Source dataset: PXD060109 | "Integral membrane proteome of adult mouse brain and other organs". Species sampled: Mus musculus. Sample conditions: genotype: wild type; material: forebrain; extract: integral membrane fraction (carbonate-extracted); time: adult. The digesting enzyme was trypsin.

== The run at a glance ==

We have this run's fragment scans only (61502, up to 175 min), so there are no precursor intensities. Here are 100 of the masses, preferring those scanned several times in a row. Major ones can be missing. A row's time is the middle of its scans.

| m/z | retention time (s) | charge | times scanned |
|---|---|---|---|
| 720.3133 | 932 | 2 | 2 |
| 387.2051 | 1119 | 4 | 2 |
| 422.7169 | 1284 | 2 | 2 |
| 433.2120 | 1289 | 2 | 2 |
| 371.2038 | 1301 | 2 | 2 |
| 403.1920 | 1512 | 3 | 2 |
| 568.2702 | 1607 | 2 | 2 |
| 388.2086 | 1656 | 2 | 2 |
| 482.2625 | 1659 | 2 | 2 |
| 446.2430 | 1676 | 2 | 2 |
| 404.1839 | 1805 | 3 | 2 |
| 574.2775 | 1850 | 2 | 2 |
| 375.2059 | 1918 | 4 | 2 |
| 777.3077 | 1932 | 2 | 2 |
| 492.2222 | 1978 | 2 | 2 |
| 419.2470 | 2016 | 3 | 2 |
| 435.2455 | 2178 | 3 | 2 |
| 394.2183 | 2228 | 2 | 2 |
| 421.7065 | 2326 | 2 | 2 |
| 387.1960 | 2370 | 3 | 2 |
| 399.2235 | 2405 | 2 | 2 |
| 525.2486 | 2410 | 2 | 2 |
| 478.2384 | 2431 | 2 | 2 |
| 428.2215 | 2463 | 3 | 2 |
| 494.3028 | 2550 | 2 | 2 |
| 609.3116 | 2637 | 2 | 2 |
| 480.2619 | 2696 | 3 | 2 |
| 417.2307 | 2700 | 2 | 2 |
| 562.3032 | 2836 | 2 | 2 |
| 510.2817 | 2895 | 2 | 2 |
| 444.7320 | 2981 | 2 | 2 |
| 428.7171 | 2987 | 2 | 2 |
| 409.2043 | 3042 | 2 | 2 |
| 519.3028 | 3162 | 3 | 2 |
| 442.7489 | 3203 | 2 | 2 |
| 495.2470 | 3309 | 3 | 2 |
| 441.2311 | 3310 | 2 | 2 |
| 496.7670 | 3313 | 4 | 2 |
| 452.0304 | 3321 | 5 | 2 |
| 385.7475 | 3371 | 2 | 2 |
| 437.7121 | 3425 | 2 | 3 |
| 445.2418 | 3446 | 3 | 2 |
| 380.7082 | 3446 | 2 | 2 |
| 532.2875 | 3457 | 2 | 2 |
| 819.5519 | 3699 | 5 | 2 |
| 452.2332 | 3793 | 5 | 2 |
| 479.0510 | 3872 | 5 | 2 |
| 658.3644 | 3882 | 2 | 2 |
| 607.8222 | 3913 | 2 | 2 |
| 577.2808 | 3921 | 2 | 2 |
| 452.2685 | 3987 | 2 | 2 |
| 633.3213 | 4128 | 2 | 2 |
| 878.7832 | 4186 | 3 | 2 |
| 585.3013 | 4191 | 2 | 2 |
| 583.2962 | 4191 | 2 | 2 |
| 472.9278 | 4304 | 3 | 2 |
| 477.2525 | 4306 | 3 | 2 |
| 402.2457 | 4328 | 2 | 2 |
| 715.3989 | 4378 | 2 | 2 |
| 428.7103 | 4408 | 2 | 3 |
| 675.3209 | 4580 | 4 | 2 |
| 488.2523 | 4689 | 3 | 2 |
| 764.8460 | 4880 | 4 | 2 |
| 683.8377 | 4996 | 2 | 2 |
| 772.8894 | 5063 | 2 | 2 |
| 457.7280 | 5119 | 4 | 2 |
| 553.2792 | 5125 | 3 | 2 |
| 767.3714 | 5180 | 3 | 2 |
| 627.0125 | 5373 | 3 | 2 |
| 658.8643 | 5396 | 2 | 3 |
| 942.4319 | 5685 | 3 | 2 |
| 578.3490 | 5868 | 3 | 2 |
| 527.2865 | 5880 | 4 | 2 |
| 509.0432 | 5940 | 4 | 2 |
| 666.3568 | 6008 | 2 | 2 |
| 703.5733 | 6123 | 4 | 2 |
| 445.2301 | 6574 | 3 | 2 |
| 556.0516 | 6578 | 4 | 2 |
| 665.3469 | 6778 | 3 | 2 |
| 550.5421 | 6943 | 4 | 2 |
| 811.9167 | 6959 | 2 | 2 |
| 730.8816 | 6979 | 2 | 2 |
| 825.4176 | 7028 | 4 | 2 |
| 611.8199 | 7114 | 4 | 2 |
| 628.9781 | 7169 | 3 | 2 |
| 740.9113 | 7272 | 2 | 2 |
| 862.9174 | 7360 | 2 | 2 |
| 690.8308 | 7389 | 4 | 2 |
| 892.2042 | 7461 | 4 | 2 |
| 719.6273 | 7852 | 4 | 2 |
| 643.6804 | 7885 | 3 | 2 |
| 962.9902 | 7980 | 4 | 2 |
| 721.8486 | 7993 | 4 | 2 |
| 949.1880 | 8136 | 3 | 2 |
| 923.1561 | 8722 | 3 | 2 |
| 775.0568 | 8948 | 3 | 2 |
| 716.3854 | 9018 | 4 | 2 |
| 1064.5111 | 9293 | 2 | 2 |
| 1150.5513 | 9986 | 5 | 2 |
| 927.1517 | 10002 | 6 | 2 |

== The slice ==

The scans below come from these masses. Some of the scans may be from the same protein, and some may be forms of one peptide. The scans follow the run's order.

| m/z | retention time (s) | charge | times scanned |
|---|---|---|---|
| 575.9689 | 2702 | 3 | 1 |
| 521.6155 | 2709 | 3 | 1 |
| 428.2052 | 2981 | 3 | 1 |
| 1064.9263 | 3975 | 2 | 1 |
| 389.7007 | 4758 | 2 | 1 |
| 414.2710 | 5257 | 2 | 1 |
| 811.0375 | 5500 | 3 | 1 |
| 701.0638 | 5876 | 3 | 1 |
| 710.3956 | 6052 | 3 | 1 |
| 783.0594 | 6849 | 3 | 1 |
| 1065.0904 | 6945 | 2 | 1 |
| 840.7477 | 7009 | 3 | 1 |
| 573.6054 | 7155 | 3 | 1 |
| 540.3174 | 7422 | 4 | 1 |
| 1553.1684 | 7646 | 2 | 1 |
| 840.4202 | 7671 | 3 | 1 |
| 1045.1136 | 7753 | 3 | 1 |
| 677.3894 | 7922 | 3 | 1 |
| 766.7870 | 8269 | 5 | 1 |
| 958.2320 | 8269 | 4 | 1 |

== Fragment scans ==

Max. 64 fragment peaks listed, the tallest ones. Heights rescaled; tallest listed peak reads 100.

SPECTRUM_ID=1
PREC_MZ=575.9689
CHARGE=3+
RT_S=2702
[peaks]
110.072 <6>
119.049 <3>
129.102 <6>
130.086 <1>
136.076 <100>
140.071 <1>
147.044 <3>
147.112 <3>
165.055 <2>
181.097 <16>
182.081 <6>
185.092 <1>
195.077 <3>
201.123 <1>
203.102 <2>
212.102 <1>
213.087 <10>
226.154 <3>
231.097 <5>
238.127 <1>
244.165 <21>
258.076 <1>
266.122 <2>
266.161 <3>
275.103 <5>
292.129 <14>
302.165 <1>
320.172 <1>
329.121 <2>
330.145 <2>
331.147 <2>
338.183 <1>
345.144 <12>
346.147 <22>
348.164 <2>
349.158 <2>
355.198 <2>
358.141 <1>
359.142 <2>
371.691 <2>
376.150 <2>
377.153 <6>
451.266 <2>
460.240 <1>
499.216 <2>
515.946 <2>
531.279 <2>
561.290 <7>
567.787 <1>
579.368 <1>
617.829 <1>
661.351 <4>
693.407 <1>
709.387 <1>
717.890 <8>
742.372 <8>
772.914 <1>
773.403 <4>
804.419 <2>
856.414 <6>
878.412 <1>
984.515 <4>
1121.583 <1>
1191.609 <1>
Interpretation: YQLSIHKNPNASEPK, 0.99
From: Sodium/potassium-transporting ATPase subunit alpha-1 (Atp1a1, Q8VDN2)
Assigned peaks: 136.076 imm. Y, 244.165 y2, 292.129 b2, 717.890 y13++, 742.372 y7, 561.290 y10++, 129.102 y1-H2O, 110.072 imm. H, 856.414 y8, 275.103 b2-NH3, 773.403 y14-NH3++, 661.351 y12++, 984.515 b8, 226.154 y2-H2O, 147.112 y1, 266.161 int. HK, 371.691 b6++, 451.266 int. LSIH, 499.216 int. PNASE, 355.198 y3-H2O, 531.279 y5, 709.387 y13-NH3++, 460.240 y4, 212.102 int. NP, 1121.583 y10, 320.172 int. SIH-H2O, 617.829 y11++, 201.123 int. LS, 772.914 y14-H2O++, 130.086 y1-NH3, 338.183 int. SIH

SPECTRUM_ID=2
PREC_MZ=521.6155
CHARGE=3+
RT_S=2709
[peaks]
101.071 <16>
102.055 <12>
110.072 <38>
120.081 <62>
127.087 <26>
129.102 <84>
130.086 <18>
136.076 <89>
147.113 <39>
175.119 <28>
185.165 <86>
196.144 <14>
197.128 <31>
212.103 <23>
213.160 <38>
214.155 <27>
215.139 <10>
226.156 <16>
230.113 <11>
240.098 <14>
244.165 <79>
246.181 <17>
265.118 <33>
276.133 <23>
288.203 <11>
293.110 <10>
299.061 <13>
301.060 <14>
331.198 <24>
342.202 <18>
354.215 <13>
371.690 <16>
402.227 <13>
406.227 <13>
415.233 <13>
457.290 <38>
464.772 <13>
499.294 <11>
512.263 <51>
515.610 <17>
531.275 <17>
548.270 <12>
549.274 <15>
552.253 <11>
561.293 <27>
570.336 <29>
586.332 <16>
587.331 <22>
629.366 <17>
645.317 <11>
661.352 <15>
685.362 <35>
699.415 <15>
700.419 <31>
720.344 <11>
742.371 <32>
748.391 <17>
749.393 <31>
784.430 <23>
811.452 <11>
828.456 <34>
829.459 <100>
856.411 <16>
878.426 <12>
Relative to scan 1, this peptide measures about 163.06 Da lighter. Shared peaks include scan 1's y1, y2, y5, y7, y8, y10++ and y12++.
Interpretation: QLSIHKNPNASEPK, 0.99
From: Sodium/potassium-transporting ATPase subunit alpha-1 (Atp1a1, Q8VDN2)
Assigned peaks: 129.102 y1-H2O, 244.165 y2, 147.113 y1, 110.072 imm. H, 742.371 y7, 214.155 a2, 561.293 y10++, 130.086 y1-NH3, 515.610 parent-H2O+++, 531.275 y5, 371.690 y7++, 101.071 a1, 856.411 y8, 226.156 y2-H2O, 661.352 y12++, 402.227 b7-H2O++, 354.215 b6++, 102.055 imm. E, 645.317 y6

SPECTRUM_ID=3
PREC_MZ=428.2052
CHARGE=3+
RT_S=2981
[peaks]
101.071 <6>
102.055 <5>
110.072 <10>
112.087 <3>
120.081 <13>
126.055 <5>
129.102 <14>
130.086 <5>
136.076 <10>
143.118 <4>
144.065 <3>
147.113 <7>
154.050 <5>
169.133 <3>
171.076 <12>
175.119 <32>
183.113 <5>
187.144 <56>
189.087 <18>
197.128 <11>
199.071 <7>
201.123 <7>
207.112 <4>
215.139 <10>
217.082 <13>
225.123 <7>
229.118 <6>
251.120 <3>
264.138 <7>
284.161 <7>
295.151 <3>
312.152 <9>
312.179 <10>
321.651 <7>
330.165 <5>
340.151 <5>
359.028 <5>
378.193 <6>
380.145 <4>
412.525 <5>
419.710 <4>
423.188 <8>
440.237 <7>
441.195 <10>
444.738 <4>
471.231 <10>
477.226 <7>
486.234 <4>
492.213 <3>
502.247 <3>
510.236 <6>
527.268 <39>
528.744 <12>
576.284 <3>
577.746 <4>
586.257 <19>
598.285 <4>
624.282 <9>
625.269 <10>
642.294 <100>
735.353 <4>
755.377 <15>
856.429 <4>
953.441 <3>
Interpretation: none found

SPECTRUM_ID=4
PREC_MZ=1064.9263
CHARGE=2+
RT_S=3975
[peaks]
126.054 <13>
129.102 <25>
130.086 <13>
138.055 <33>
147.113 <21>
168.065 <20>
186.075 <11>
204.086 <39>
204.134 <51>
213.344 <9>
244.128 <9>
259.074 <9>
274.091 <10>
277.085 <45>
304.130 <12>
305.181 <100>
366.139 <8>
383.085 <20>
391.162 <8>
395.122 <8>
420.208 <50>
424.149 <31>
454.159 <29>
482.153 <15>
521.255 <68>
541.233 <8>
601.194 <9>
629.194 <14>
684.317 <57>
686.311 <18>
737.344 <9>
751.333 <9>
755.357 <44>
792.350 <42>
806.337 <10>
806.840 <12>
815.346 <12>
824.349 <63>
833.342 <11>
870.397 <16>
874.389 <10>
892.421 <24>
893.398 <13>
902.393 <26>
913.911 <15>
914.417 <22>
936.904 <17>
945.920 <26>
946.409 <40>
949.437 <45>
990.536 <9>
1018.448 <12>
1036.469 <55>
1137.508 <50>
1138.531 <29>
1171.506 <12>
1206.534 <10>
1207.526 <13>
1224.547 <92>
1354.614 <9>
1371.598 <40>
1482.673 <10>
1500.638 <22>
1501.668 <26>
Interpretation: SC(triox)SGVM(ox)EFSTSGHAYTDTGK, 0.90
From: a variant or close relative of Non-selective voltage-gated ion channel VDAC3 (Vdac3, Q60931)
Assigned peaks: 305.181 y3, 1224.547 y12, 521.255 y5, 824.349 y15++, 684.317 y6, 1036.469 y10, 204.134 y2, 1137.508 y11, 420.208 y4, 277.085 int. M(ox)E, 949.437 y9, 755.357 y7, 792.350 y15-CH4SO++, 454.159 a5, 945.920 y18++, 902.393 y17++, 129.102 y1-H2O, 892.421 y8, 914.417 y18-CH4SO++ iso1, 147.113 y1, 383.085 b4, 686.311 y13++, 936.904 y18-H2O++, 870.397 y17-CH4SO++, 913.911 y18-CH4SO++, 482.153 b5, 629.194 b6, 130.086 y1-NH3, 1207.526 y12-NH3, 893.398 y17-H2O++, 1018.448 y10-H2O, 304.130 int. GVM(ox), 815.346 y15-H2O++, 1206.534 y12-H2O, 737.344 y7-H2O, 259.074 int. M(ox)E-H2O, 601.194 a6, 244.128 int. SGV, 391.162 int. SGVM(ox), 395.122 int. C(triox)SGV

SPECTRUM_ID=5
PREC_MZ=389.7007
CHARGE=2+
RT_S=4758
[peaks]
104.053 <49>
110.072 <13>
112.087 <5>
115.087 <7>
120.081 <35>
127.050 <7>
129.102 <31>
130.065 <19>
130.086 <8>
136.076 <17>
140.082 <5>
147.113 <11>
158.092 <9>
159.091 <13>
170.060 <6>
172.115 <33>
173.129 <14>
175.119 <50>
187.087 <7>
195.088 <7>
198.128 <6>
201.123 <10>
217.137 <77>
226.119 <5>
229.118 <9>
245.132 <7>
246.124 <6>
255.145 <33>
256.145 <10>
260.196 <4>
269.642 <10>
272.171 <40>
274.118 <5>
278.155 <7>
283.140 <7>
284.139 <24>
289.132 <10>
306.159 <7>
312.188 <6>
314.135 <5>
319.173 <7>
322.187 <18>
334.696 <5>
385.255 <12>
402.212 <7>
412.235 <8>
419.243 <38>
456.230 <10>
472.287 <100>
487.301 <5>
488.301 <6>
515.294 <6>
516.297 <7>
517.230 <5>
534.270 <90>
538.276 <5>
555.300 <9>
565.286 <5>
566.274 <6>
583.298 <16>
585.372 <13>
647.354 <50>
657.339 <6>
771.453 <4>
Interpretation: none found
Part of the spectrum fits: GNKPWISLPR/3 at m/z 389.89, with 175.119 y1, 272.171 y2, 385.255 y3, 472.287 y4, 583.298 b5, 585.372 y5, 771.453 y6

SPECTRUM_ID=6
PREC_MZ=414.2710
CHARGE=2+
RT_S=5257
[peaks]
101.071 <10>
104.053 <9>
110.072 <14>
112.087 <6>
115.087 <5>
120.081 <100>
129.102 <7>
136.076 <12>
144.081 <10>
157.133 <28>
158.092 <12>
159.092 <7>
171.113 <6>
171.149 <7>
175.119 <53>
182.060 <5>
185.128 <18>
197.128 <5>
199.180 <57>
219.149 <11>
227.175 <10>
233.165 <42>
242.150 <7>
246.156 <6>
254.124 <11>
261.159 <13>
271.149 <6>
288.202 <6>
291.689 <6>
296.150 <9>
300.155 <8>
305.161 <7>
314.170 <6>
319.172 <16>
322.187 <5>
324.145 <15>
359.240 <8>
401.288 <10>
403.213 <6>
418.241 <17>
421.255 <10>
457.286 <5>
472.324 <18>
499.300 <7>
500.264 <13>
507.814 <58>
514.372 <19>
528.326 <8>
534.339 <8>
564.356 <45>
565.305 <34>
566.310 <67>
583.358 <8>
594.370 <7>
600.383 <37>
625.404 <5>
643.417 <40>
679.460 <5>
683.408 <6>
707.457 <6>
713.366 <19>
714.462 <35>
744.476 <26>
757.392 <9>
Interpretation: LAELLLR, 0.90
Assigned peaks: 175.119 y1, 643.417 y5, 714.462 y6, 157.133 a2, 514.372 y4, 185.128 b2, 158.092 y1-NH3, 401.288 y3, 314.170 b3, 288.202 y2, 112.087 imm. R-NH3, 625.404 y5-H2O

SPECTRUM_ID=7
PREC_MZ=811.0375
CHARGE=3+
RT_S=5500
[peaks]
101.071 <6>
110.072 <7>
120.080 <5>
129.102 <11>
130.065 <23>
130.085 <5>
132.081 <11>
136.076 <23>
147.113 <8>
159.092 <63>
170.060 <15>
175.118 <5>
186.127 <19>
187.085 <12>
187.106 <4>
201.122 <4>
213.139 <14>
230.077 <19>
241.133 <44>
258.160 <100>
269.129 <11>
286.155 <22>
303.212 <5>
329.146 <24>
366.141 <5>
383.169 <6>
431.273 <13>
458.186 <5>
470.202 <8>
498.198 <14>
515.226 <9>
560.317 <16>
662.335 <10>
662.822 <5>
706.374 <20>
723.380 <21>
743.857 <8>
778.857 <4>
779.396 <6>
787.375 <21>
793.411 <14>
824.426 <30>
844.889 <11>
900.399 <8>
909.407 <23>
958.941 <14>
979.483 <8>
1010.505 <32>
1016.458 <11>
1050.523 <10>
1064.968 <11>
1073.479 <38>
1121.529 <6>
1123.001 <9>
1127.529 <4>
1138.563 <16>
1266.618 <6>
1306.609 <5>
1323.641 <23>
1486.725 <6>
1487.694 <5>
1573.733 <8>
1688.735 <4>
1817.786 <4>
Interpretation: WVNDVEDSYGQQWTYEQRK, 0.99
From: Sodium/potassium-transporting ATPase subunit alpha-1 (Atp1a1, Q8VDN2)
Assigned peaks: 258.160 a2, 159.092 imm. W, 1073.479 y17++, 1010.505 y7, 824.426 y6, 329.146 int. VND, 909.407 y14++, 136.076 imm. Y, 1323.641 y10, 286.155 b2, 787.375 y12++, 723.380 y5, 230.077 int. ND, 1138.563 y8, 560.317 y4, 498.198 b4-NH3, 958.941 y15++, 431.273 y3, 129.102 y1-H2O, 1016.458 y16++, 844.889 y13++, 1064.968 y17-NH3++, 662.335 y10++, 1123.001 y18++, 515.226 b4, 147.113 y1, 743.857 y11++, 900.399 y14-H2O++, 1573.733 y12, 101.071 imm. Q, 1266.618 y9, 383.169 b3-NH3, 1486.725 y11, 1121.529 y8-NH3, 303.212 y2, 130.085 y1-NH3, 1306.609 y10-NH3, 458.186 int. NDVE, 1817.786 y14, 778.857 y12-NH3++

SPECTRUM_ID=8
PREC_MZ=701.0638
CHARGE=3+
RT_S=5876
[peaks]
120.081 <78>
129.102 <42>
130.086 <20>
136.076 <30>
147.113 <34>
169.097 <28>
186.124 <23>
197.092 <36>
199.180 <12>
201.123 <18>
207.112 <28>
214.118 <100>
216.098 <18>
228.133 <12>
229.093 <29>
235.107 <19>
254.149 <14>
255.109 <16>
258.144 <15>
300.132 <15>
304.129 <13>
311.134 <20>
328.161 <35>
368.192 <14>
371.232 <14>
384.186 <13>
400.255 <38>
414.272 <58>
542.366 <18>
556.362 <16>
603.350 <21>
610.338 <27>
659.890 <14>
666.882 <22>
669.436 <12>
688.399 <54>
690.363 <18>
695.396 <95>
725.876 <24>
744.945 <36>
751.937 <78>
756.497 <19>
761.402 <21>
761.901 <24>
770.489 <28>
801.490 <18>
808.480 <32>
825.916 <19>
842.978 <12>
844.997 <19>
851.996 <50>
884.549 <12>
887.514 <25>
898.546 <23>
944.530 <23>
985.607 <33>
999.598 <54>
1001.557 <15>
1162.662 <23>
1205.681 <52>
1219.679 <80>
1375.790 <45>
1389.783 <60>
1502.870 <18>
Interpretation: VNNASLIGLGYTQTLRPGVK, 0.99
From: Non-selective voltage-gated ion channel VDAC3 (Vdac3, Q60931)
Assigned peaks: 214.118 b2, 695.396 y13++, 1219.679 y11, 751.937 y14++, 1389.783 y13, 999.598 y9, 851.996 y16++, 129.102 y1-H2O, 400.255 y4, 197.092 b2-NH3, 328.161 b3, 147.113 y1, 808.480 y15++, 136.076 imm. Y, 229.093 int. NN, 770.489 y7, 610.338 y11++, 887.514 y17++, 944.530 y18++, 186.124 a2, 898.546 y8, 1162.662 y10, 666.882 y12++, 311.134 b3-NH3, 130.086 y1-NH3, 201.123 int. SL, 1502.870 y14, 1001.557 y19++, 300.132 int. NNA, 254.149 int. PGV, 669.436 y6, 228.133 int. GLG

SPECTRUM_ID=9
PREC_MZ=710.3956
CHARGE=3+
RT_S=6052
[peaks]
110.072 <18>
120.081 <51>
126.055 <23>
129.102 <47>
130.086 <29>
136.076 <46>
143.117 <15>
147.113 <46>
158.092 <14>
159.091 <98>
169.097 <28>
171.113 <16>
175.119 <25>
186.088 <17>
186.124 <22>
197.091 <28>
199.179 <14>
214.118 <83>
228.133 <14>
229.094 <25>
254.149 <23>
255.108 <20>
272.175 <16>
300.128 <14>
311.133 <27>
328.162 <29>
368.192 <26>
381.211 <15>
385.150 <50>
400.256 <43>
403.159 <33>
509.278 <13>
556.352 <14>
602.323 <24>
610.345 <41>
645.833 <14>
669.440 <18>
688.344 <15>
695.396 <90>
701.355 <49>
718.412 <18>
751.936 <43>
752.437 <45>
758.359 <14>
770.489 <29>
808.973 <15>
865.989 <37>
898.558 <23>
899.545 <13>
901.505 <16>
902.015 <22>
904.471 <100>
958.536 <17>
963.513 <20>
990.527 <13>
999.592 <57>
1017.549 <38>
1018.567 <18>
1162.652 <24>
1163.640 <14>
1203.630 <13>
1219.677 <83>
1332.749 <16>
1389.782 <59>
Against scan 8, the neutral mass is about 28.00 Da heavier. The peaks in common include that scan's y8, y9, y10, y11, y11++, y13, y13++ and y14++. Moved by the same mass, divided by the ion's charge: scan 8's y16++ to 865.989, y17++ to 901.505, y18++ to 958.536.
Interpretation: VNNAS(fo)LIGLGYTQTLRPGVK, 0.90
From: Non-selective voltage-gated ion channel VDAC3 (Vdac3, Q60931)
Assigned peaks: 695.396 y13++, 214.118 b2, 1219.677 y11, 1389.782 y13, 999.592 y9, 129.102 y1-H2O, 147.113 y1, 136.076 imm. Y, 752.437 y14++ iso1, 751.936 y14++, 400.256 y4, 610.345 y11++, 865.989 y16++, 130.086 y1-NH3, 770.489 y7, 328.162 b3, 197.091 b2-NH3, 311.133 b3-NH3, 229.094 int. NN, 1162.652 y10, 254.149 int. PGV, 898.558 y8, 186.124 a2, 669.440 y6, 958.536 y18++, 186.088 int. NA, 171.113 int. IG, 1332.749 y12, 901.505 y17++, 143.117 int. IG-CO, 158.092 int. NA-CO, 228.133 int. GLG, 556.352 y5, 300.128 int. NNA

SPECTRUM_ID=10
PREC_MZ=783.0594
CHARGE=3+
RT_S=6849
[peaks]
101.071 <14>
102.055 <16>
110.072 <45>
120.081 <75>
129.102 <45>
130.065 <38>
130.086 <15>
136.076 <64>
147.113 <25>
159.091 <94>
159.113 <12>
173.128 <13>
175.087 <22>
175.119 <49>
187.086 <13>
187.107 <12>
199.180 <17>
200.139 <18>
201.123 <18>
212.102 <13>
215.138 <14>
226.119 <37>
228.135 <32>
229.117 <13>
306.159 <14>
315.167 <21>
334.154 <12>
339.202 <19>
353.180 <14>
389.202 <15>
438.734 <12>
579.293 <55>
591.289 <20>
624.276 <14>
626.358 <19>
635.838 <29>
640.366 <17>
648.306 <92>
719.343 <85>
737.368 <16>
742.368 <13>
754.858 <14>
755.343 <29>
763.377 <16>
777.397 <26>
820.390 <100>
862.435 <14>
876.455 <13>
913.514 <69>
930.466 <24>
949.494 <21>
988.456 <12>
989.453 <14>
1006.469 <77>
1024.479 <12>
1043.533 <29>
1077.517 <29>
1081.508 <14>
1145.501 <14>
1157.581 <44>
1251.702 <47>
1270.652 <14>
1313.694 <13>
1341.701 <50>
Interpretation: VN(deam)ERIETSINLAWTAGSNNTR, 0.90
From: Non-selective voltage-gated ion channel VDAC3 (Vdac3, Q60931)
Assigned peaks: 820.390 y8, 159.091 imm. W, 648.306 y6, 719.343 y7, 1006.469 y9, 579.293 b10++, 1341.701 b12, 175.119 y1, 1157.581 b10, 228.135 int. IN, 635.838 b11++, 1077.517 y10, 1043.533 b9, 315.167 int. SIN, 591.289 y5, 201.123 int. SI, 200.139 int. IN-CO, 102.055 imm. E, 989.453 y9-H2O iso1, 173.128 int. SI-CO, 742.368 b6, 988.456 y9-H2O, 187.107 a2

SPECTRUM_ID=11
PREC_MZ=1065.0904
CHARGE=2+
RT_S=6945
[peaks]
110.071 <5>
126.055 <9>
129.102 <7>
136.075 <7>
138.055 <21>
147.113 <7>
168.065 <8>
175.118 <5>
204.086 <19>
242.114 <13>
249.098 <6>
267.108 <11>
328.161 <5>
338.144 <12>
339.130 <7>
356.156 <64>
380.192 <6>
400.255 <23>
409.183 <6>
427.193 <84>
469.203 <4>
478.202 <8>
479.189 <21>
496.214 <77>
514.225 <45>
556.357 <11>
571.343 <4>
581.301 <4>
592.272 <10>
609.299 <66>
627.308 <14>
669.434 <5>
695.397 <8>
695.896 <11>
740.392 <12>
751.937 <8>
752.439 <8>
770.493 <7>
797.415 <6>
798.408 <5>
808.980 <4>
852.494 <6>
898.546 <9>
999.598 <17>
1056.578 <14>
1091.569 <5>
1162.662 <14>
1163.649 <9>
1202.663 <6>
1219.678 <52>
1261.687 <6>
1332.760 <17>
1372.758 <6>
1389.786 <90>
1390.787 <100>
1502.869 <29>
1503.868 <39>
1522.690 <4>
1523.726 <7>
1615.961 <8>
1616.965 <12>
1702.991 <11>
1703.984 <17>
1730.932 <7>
The same neutral mass as scan 9, in a different charge state, but 15 min later. A modification may sit on another residue here, which would move the fragments between the two sites. The peaks in common include scan 9's y8, y9, y10, y11, y12, y13, y13++ and y14++.
Interpretation: (fo)-VNNASLIGLGYTQTLRPGVK, 0.90
From: Non-selective voltage-gated ion channel VDAC3 (Vdac3, Q60931)
Assigned peaks: 1390.787 y13 iso1, 1389.786 y13, 427.193 b4, 496.214 b5-H2O, 609.299 b6-H2O, 356.156 b3, 1219.678 y11, 514.225 b5, 1503.868 y14 iso1, 1502.869 y14, 400.255 y4, 1703.984 y16 iso1, 1332.760 y12, 999.598 y9, 1056.578 parent-NH3++, 1162.662 y10, 627.308 b6, 242.114 b2, 338.144 b3-H2O, 1616.965 y15 iso1, 740.392 b7, 556.357 y5, 695.896 y13++ iso1, 1702.991 y16, 898.546 y8, 752.439 y14++ iso1, 695.397 y13++, 751.937 y14++, 1615.961 y15, 770.493 y7, 129.102 y1-H2O, 147.113 y1, 136.075 imm. Y, 339.130 b3-NH3, 409.183 b4-H2O, 797.415 b8, 1372.758 y13-NH3, 1202.663 y11-NH3, 328.161 a3, 669.434 y6

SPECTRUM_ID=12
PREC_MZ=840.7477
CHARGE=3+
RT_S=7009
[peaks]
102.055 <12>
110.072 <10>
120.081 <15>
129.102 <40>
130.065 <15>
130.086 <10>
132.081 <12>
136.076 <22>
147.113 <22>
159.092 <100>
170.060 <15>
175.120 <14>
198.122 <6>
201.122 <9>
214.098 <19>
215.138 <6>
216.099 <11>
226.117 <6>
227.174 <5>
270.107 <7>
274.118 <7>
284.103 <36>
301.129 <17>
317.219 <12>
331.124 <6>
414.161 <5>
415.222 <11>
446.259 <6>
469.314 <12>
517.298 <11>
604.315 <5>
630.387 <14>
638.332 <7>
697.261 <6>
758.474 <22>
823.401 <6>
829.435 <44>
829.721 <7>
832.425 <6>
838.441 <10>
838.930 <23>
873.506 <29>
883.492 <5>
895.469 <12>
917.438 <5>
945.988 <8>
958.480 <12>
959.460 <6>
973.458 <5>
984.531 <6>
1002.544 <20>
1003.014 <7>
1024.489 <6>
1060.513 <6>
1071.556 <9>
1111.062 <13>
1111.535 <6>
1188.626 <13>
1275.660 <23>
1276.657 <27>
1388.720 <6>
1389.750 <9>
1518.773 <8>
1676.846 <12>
Interpretation: WNTDNTLGTEISWEN(deam)KLAEGLK, 0.99
From: Non-selective voltage-gated ion channel VDAC3 (Vdac3, Q60931)
Assigned peaks: 159.092 imm. W, 829.435 y15-H2O++, 129.102 y1-H2O, 284.103 b2-NH3, 873.506 y8, 1276.657 y11 iso1, 1275.660 y11, 147.113 y1, 758.474 y7, 1002.544 y9, 301.129 b2, 630.387 y6, 1188.626 y10, 102.055 imm. E, 317.219 y3, 216.099 int. NT, 517.298 y5, 130.086 y1-NH3, 838.441 y15++, 201.122 int. IS, 274.118 int. SW, 638.332 y11++, 1388.720 y12, 331.124 int. NTD, 215.138 int. TL, 446.259 y4, 984.531 y9-H2O

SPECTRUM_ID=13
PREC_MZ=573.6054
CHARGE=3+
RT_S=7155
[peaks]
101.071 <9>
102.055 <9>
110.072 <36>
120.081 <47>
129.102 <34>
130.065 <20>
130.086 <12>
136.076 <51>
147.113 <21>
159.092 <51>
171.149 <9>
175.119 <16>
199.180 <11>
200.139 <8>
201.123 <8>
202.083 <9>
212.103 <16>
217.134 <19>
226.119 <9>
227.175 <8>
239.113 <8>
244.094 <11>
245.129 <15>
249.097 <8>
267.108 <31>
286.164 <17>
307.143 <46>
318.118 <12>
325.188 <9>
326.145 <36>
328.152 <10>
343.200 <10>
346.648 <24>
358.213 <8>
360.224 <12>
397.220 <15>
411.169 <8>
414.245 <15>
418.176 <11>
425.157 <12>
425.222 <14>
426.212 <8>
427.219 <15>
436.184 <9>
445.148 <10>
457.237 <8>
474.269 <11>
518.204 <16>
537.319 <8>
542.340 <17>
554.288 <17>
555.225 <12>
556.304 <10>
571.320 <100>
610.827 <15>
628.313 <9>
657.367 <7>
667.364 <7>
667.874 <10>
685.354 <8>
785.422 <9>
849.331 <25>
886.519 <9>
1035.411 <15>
Interpretation: not identified

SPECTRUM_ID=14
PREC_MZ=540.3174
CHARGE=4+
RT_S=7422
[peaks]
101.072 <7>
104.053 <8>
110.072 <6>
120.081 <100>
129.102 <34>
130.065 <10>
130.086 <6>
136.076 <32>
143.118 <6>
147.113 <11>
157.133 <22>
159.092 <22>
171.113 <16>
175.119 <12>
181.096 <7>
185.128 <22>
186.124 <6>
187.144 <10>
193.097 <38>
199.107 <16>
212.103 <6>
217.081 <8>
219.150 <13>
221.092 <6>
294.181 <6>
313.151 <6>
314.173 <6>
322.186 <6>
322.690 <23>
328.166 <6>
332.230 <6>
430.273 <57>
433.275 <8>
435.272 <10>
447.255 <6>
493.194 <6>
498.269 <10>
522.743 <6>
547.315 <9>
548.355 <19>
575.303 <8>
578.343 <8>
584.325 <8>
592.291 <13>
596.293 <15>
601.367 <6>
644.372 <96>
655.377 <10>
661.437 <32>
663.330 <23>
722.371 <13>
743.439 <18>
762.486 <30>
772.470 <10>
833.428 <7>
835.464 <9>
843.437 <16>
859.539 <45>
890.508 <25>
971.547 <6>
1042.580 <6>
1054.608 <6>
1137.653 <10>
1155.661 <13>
Interpretation: LAEGLKLTLDTIFVPNTGKK, 0.99
From: Non-selective voltage-gated ion channel VDAC3 (Vdac3, Q60931)
Assigned peaks: 120.081 imm. F, 644.372 y6, 129.102 y1-H2O, 890.508 y8, 322.690 y6++, 157.133 a2, 185.128 b2, 743.439 y7, 1155.661 b11, 147.113 y1, 1137.653 b11-H2O, 498.269 int. PNTGK, 547.315 y5, 433.275 y4, 314.173 b3, 130.086 y1-NH3, 313.151 int. PNT, 332.230 y3, 1054.608 b10

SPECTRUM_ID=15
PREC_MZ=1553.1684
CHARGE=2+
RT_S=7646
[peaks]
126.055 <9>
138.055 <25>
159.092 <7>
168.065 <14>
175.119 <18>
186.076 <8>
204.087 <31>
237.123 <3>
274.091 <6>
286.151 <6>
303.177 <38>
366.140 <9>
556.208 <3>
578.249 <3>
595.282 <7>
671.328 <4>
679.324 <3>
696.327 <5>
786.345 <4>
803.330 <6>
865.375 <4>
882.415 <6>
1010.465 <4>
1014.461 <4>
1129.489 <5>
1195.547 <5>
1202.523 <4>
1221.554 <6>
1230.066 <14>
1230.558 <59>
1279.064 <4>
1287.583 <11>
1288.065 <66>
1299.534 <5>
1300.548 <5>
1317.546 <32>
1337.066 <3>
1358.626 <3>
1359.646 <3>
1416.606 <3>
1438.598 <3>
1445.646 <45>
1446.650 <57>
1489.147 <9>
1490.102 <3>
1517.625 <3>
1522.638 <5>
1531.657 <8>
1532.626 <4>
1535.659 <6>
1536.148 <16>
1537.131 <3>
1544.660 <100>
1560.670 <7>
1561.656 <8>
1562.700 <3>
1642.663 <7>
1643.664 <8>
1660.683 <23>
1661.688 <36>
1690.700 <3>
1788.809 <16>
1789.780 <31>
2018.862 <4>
Interpretation: ETWDDRWVNDVEDSYGQQWTYEQR, 0.99
From: Sodium/potassium-transporting ATPase subunit alpha-1 (Atp1a1, Q8VDN2)
Assigned peaks: 1544.660 parent-NH3++, 1446.650 y11 iso1, 1445.646 y11, 303.177 y2, 1661.688 b13 iso1, 1317.546 b10, 1660.683 b13, 175.119 y1, 1230.066 y19++, 1287.583 y20++, 1643.664 b13-NH3, 595.282 y4, 1560.670 y12, 1642.663 b13-H2O, 159.092 imm. W, 286.151 y2-NH3, 803.330 b6, 882.415 y6, 1221.554 y19-NH3++, 1300.548 b10-H2O iso1, 696.327 y5, 1299.534 b10-H2O, 1195.547 y9, 1202.523 b9, 1279.064 y20-NH3++, 1010.465 y7, 865.375 y6-NH3, 1416.606 b11, 578.249 y4-NH3, 1358.626 y10

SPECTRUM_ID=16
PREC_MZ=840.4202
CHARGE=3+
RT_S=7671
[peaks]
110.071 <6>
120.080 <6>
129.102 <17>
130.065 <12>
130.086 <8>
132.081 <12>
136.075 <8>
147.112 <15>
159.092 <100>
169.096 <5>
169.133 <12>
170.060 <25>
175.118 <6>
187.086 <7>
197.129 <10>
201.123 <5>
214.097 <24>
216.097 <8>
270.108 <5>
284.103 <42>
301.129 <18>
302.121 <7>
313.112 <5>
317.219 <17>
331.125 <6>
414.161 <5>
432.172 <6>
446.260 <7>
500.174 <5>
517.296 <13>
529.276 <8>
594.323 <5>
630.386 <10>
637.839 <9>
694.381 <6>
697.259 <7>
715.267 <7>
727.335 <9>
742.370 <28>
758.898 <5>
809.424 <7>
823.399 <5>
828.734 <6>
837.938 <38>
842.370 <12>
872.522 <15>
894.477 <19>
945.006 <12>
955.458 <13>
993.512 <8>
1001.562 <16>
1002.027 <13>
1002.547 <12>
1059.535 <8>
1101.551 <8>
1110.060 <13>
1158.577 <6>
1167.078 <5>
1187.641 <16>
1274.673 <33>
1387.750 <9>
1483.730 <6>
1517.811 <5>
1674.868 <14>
Compared with scan 12, the neutral mass is about 0.98 Da lighter. Shared peaks include scan 12's b2, y1, y3, y4, y5 and y6. Shifted by that mass, divided by the ion's charge: that scan's y8 to 872.522, y9 to 1001.562, y10 to 1187.641, y11 to 1274.673, y11++ to 637.839.
Interpretation: WNTDNTLGTEISWENKLAEGLK, 0.99
From: Non-selective voltage-gated ion channel VDAC3 (Vdac3, Q60931)
Assigned peaks: 159.092 imm. W, 284.103 b2-NH3, 837.938 y15++, 1274.673 y11, 894.477 y16++, 301.129 b2, 317.219 y3, 129.102 y1-H2O, 1187.641 y10, 1001.562 y9, 872.522 y8, 147.112 y1, 1674.868 y15, 517.296 y5, 1110.060 y20++, 1002.027 y18++, 945.006 y17++, 630.386 y6, 637.839 y11++, 1387.750 y12, 1059.535 y19++, 993.512 y18-NH3++, 130.086 y1-NH3, 1101.551 y20-NH3++, 216.097 int. NT, 715.267 b6-NH3, 446.260 y4, 809.424 y14++, 432.172 int. TDNT, 694.381 y12++, 331.125 int. NTD, 1158.577 y21-NH3++, 1167.078 y21++, 201.123 int. IS, 594.323 y10++, 313.112 int. NTD-H2O, 758.898 y13++, 500.174 b4-NH3

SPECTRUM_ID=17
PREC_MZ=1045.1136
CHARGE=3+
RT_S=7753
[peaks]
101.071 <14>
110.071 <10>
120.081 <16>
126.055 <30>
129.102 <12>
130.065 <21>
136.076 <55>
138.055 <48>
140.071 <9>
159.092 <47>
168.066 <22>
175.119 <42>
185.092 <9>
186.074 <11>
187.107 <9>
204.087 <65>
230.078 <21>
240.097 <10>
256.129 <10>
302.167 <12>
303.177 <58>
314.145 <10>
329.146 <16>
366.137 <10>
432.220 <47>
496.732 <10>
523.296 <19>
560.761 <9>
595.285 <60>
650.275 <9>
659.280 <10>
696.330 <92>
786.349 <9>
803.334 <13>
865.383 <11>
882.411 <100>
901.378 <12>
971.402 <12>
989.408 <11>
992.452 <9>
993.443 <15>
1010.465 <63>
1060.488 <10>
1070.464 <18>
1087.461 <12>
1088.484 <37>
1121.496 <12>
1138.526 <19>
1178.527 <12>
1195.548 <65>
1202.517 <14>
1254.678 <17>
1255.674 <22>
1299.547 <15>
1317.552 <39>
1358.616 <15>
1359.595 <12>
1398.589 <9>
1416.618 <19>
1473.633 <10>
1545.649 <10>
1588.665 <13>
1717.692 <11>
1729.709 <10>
Compared with scan 15, the neutral mass is about 28.00 Da heavier. Recurring here: that scan's y1, y2, y4, y5, y6, y7, y9 and y10. Shifted by that mass: scan 15's y11 to 1473.633, y12 to 1588.665.
Interpretation: ETWDDRWVNDVEDS(fo)YGQQWTYEQR, 0.90
From: Sodium/potassium-transporting ATPase subunit alpha-1 (Atp1a1, Q8VDN2)
Assigned peaks: 882.411 y6, 696.330 y5, 1195.548 y9, 1010.465 y7, 595.285 y4, 303.177 y2, 136.076 imm. Y, 159.092 imm. W, 432.220 y3, 175.119 y1, 1317.552 b10, 1088.484 b8, 230.078 int. ND, 1138.526 y8, 1416.618 b11, 1070.464 b8-H2O, 329.146 int. VND, 1299.547 b10-H2O, 1358.616 y10, 993.443 y7-NH3, 101.071 imm. Q, 1202.517 b9, 1588.665 y12, 803.334 b6, 971.402 b7-H2O, 1178.527 y9-NH3, 1121.496 y8-NH3, 1717.692 y13, 865.383 y6-NH3, 989.408 b7, 1473.633 y11, 1060.488 a8, 659.280 b10++, 496.732 y7-H2O++, 1545.649 b12, 314.145 int. GQQ, 560.761 y8-H2O++, 992.452 y7-H2O, 650.275 b10-H2O++, 1398.589 b11-H2O

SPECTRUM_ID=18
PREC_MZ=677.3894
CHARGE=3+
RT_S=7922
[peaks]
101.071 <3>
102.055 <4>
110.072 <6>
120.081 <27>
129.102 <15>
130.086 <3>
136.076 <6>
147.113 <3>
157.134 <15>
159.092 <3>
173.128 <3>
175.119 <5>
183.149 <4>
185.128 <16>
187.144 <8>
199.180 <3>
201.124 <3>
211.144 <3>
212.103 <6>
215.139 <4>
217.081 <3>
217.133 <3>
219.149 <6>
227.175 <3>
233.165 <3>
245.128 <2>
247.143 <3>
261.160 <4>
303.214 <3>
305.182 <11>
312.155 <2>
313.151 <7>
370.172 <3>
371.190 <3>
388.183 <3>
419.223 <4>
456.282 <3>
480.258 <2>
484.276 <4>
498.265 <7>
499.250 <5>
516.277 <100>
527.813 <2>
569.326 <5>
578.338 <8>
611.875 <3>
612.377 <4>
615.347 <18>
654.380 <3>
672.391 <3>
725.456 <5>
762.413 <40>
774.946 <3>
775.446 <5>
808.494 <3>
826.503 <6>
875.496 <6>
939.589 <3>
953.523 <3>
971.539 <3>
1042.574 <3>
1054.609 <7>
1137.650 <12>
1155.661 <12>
Compared with scan 14, the neutral mass is about 128.09 Da lighter. Recurring here: that scan's b2, b10, b11 and y1. Shifted by that mass: that scan's y4 to 305.182 (y3 here), y5 to 419.223 (y4 here), y6 to 516.277 (y5 here), y7 to 615.347 (y6 here), y8 to 762.413 (y7 here).
Interpretation: LAEGLKLTLDTIFVPNTGK, 0.99
From: Non-selective voltage-gated ion channel VDAC3 (Vdac3, Q60931)
Assigned peaks: 516.277 y5, 762.413 y7, 120.081 imm. F, 615.347 y6, 185.128 b2, 157.134 a2, 129.102 y1-H2O, 1155.661 b11, 1137.650 b11-H2O, 305.182 y3, 187.144 int. LT-CO, 578.338 b11++, 313.151 int. PNT, 1054.609 b10, 498.265 y5-H2O, 219.149 int. FV-CO, 875.496 y8, 826.503 b8, 212.103 int. PN, 499.250 y5-NH3, 725.456 b7, 569.326 b11-H2O++, 612.377 b6, 419.223 y4, 215.139 int. LT, 484.276 b5, 102.055 imm. E, 261.160 int. IF, 147.113 y1, 233.165 int. IF-CO, 371.190 b4, 370.172 int. PNTG, 808.494 b8-H2O, 130.086 y1-NH3, 217.081 int. DT, 247.143 int. FV, 939.589 b9, 456.282 a5, 527.813 b10++, 480.258 y9-NH3++

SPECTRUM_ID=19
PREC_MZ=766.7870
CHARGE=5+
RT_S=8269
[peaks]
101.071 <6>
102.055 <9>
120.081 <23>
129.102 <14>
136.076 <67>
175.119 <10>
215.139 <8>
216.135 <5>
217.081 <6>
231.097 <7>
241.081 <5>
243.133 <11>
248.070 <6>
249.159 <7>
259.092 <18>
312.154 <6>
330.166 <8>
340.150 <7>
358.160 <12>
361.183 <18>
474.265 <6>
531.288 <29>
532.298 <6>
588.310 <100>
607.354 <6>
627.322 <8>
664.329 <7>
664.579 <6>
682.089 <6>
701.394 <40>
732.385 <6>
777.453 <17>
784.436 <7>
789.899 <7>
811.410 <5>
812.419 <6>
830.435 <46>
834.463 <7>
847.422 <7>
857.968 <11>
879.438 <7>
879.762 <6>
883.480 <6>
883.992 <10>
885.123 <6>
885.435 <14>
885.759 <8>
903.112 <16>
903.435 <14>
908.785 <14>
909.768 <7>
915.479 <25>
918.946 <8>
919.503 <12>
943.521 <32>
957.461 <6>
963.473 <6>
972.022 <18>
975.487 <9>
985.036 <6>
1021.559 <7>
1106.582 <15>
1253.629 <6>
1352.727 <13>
Interpretation: C(cam)SSILLHGKEQPLDEELKDAFQNAYLELGGLGER, 0.90
From: Sodium/potassium-transporting ATPase subunit alpha-1 (Atp1a1, Q8VDN2)
Assigned peaks: 588.310 y6, 136.076 imm. Y, 830.435 y8, 701.394 y7, 943.521 y9, 531.288 y5, 120.081 imm. F, 259.092 int. EE, 361.183 y3, 1106.582 y10, 908.785 b24+++, 358.160 int. LDE, 243.133 int. EL, 175.119 y1, 975.487 b17++, 102.055 imm. E, 918.946 b16++, 627.322 b11++, 215.139 int. EL-CO, 340.150 int. LDE-H2O, 231.097 int. EE-CO, 789.899 b14++, 474.265 y4, 812.419 y8-H2O, 1253.629 b11, 732.385 b13++, 248.070 b2, 101.071 imm. Q, 241.081 int. EE-H2O, 811.410 b7

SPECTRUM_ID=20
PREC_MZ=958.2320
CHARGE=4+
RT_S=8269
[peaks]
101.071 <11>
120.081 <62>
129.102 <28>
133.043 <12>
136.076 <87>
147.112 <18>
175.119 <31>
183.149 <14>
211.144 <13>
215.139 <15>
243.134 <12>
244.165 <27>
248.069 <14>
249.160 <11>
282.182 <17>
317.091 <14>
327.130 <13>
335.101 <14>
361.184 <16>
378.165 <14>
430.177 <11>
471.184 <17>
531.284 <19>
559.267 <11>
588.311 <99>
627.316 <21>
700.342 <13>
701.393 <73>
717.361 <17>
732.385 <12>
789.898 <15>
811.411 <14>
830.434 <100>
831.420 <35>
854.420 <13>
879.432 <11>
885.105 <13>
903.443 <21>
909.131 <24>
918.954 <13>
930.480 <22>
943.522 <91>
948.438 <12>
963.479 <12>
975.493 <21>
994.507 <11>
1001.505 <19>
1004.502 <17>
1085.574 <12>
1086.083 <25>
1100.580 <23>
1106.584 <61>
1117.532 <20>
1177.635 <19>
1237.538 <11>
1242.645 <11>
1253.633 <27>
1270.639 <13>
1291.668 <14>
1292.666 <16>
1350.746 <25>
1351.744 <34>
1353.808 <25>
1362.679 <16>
The same neutral mass as scan 19, at another charge and at about the same time. Recurring here: that scan's y1, y3, y5, y6, y7, y8, y9 and y10.
Interpretation: C(cam)SSILLHGKEQPLDEELKDAFQNAYLELGGLGER, 0.99
From: Sodium/potassium-transporting ATPase subunit alpha-1 (Atp1a1, Q8VDN2)
Assigned peaks: 830.434 y8, 588.311 y6, 943.522 y9, 136.076 imm. Y, 701.393 y7, 120.081 imm. F, 1106.584 y10, 175.119 y1, 1253.633 b11, 627.316 b11++, 975.493 b17++, 1177.635 y11, 531.284 y5, 1362.679 b24++, 361.184 y3, 1292.666 y12 iso1, 215.139 int. EL-CO, 789.898 b14++, 183.149 int. PL-CO, 1291.668 y12, 317.091 b3-H2O, 811.411 b7, 335.101 b3, 248.069 b2, 211.144 int. PL, 918.954 b16++, 885.105 b23+++, 854.420 b15++, 133.043 a1, 243.134 int. EL, 732.385 b13++, 430.177 b4-H2O, 101.071 imm. Q

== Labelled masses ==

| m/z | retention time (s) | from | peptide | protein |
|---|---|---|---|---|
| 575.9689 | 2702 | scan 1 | YQLSIHKNPNASEPK | Atp1a1 |
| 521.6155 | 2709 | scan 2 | QLSIHKNPNASEPK | Atp1a1 |
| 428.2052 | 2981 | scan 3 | unlabelled | - |
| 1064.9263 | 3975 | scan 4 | SC(triox)SGVM(ox)EFSTSGHAYTDTGK | a variant or close relative of Vdac3 |
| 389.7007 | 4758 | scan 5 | unlabelled | - |
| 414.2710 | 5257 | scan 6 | LAELLLR | - |
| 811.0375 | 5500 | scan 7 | WVNDVEDSYGQQWTYEQRK | Atp1a1 |
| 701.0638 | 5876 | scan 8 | VNNASLIGLGYTQTLRPGVK | Vdac3 |
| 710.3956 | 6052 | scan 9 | VNNAS(fo)LIGLGYTQTLRPGVK | Vdac3 |
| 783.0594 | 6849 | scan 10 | VN(deam)ERIETSINLAWTAGSNNTR | Vdac3 |
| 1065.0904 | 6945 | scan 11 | (fo)-VNNASLIGLGYTQTLRPGVK | Vdac3 |
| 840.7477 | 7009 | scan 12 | WNTDNTLGTEISWEN(deam)KLAEGLK | Vdac3 |
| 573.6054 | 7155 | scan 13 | unlabelled | - |
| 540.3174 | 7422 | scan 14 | LAEGLKLTLDTIFVPNTGKK | Vdac3 |
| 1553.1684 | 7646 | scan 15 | ETWDDRWVNDVEDSYGQQWTYEQR | Atp1a1 |
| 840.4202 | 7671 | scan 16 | WNTDNTLGTEISWENKLAEGLK | Vdac3 |
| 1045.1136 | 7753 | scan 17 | ETWDDRWVNDVEDS(fo)YGQQWTYEQR | Atp1a1 |
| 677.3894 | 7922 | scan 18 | LAEGLKLTLDTIFVPNTGK | Vdac3 |
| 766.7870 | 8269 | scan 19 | C(cam)SSILLHGKEQPLDEELKDAFQNAYLELGGLGER | Atp1a1 |
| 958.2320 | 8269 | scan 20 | C(cam)SSILLHGKEQPLDEELKDAFQNAYLELGGLGER | Atp1a1 |

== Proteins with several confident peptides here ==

- Scans 1, 2, 7, 15, 17, 19 and 20: 5 peptides of Sodium/potassium-transporting ATPase subunit alpha-1 (Atp1a1, Q8VDN2). These scans cover residues 488-502, 518-551 and 888-912 of its 1023 residues.
- Scans 4, 8, 9, 10, 11, 12, 14, 16 and 18: 6 peptides of Non-selective voltage-gated ion channel VDAC3 (Vdac3, Q60931) or of its close relatives.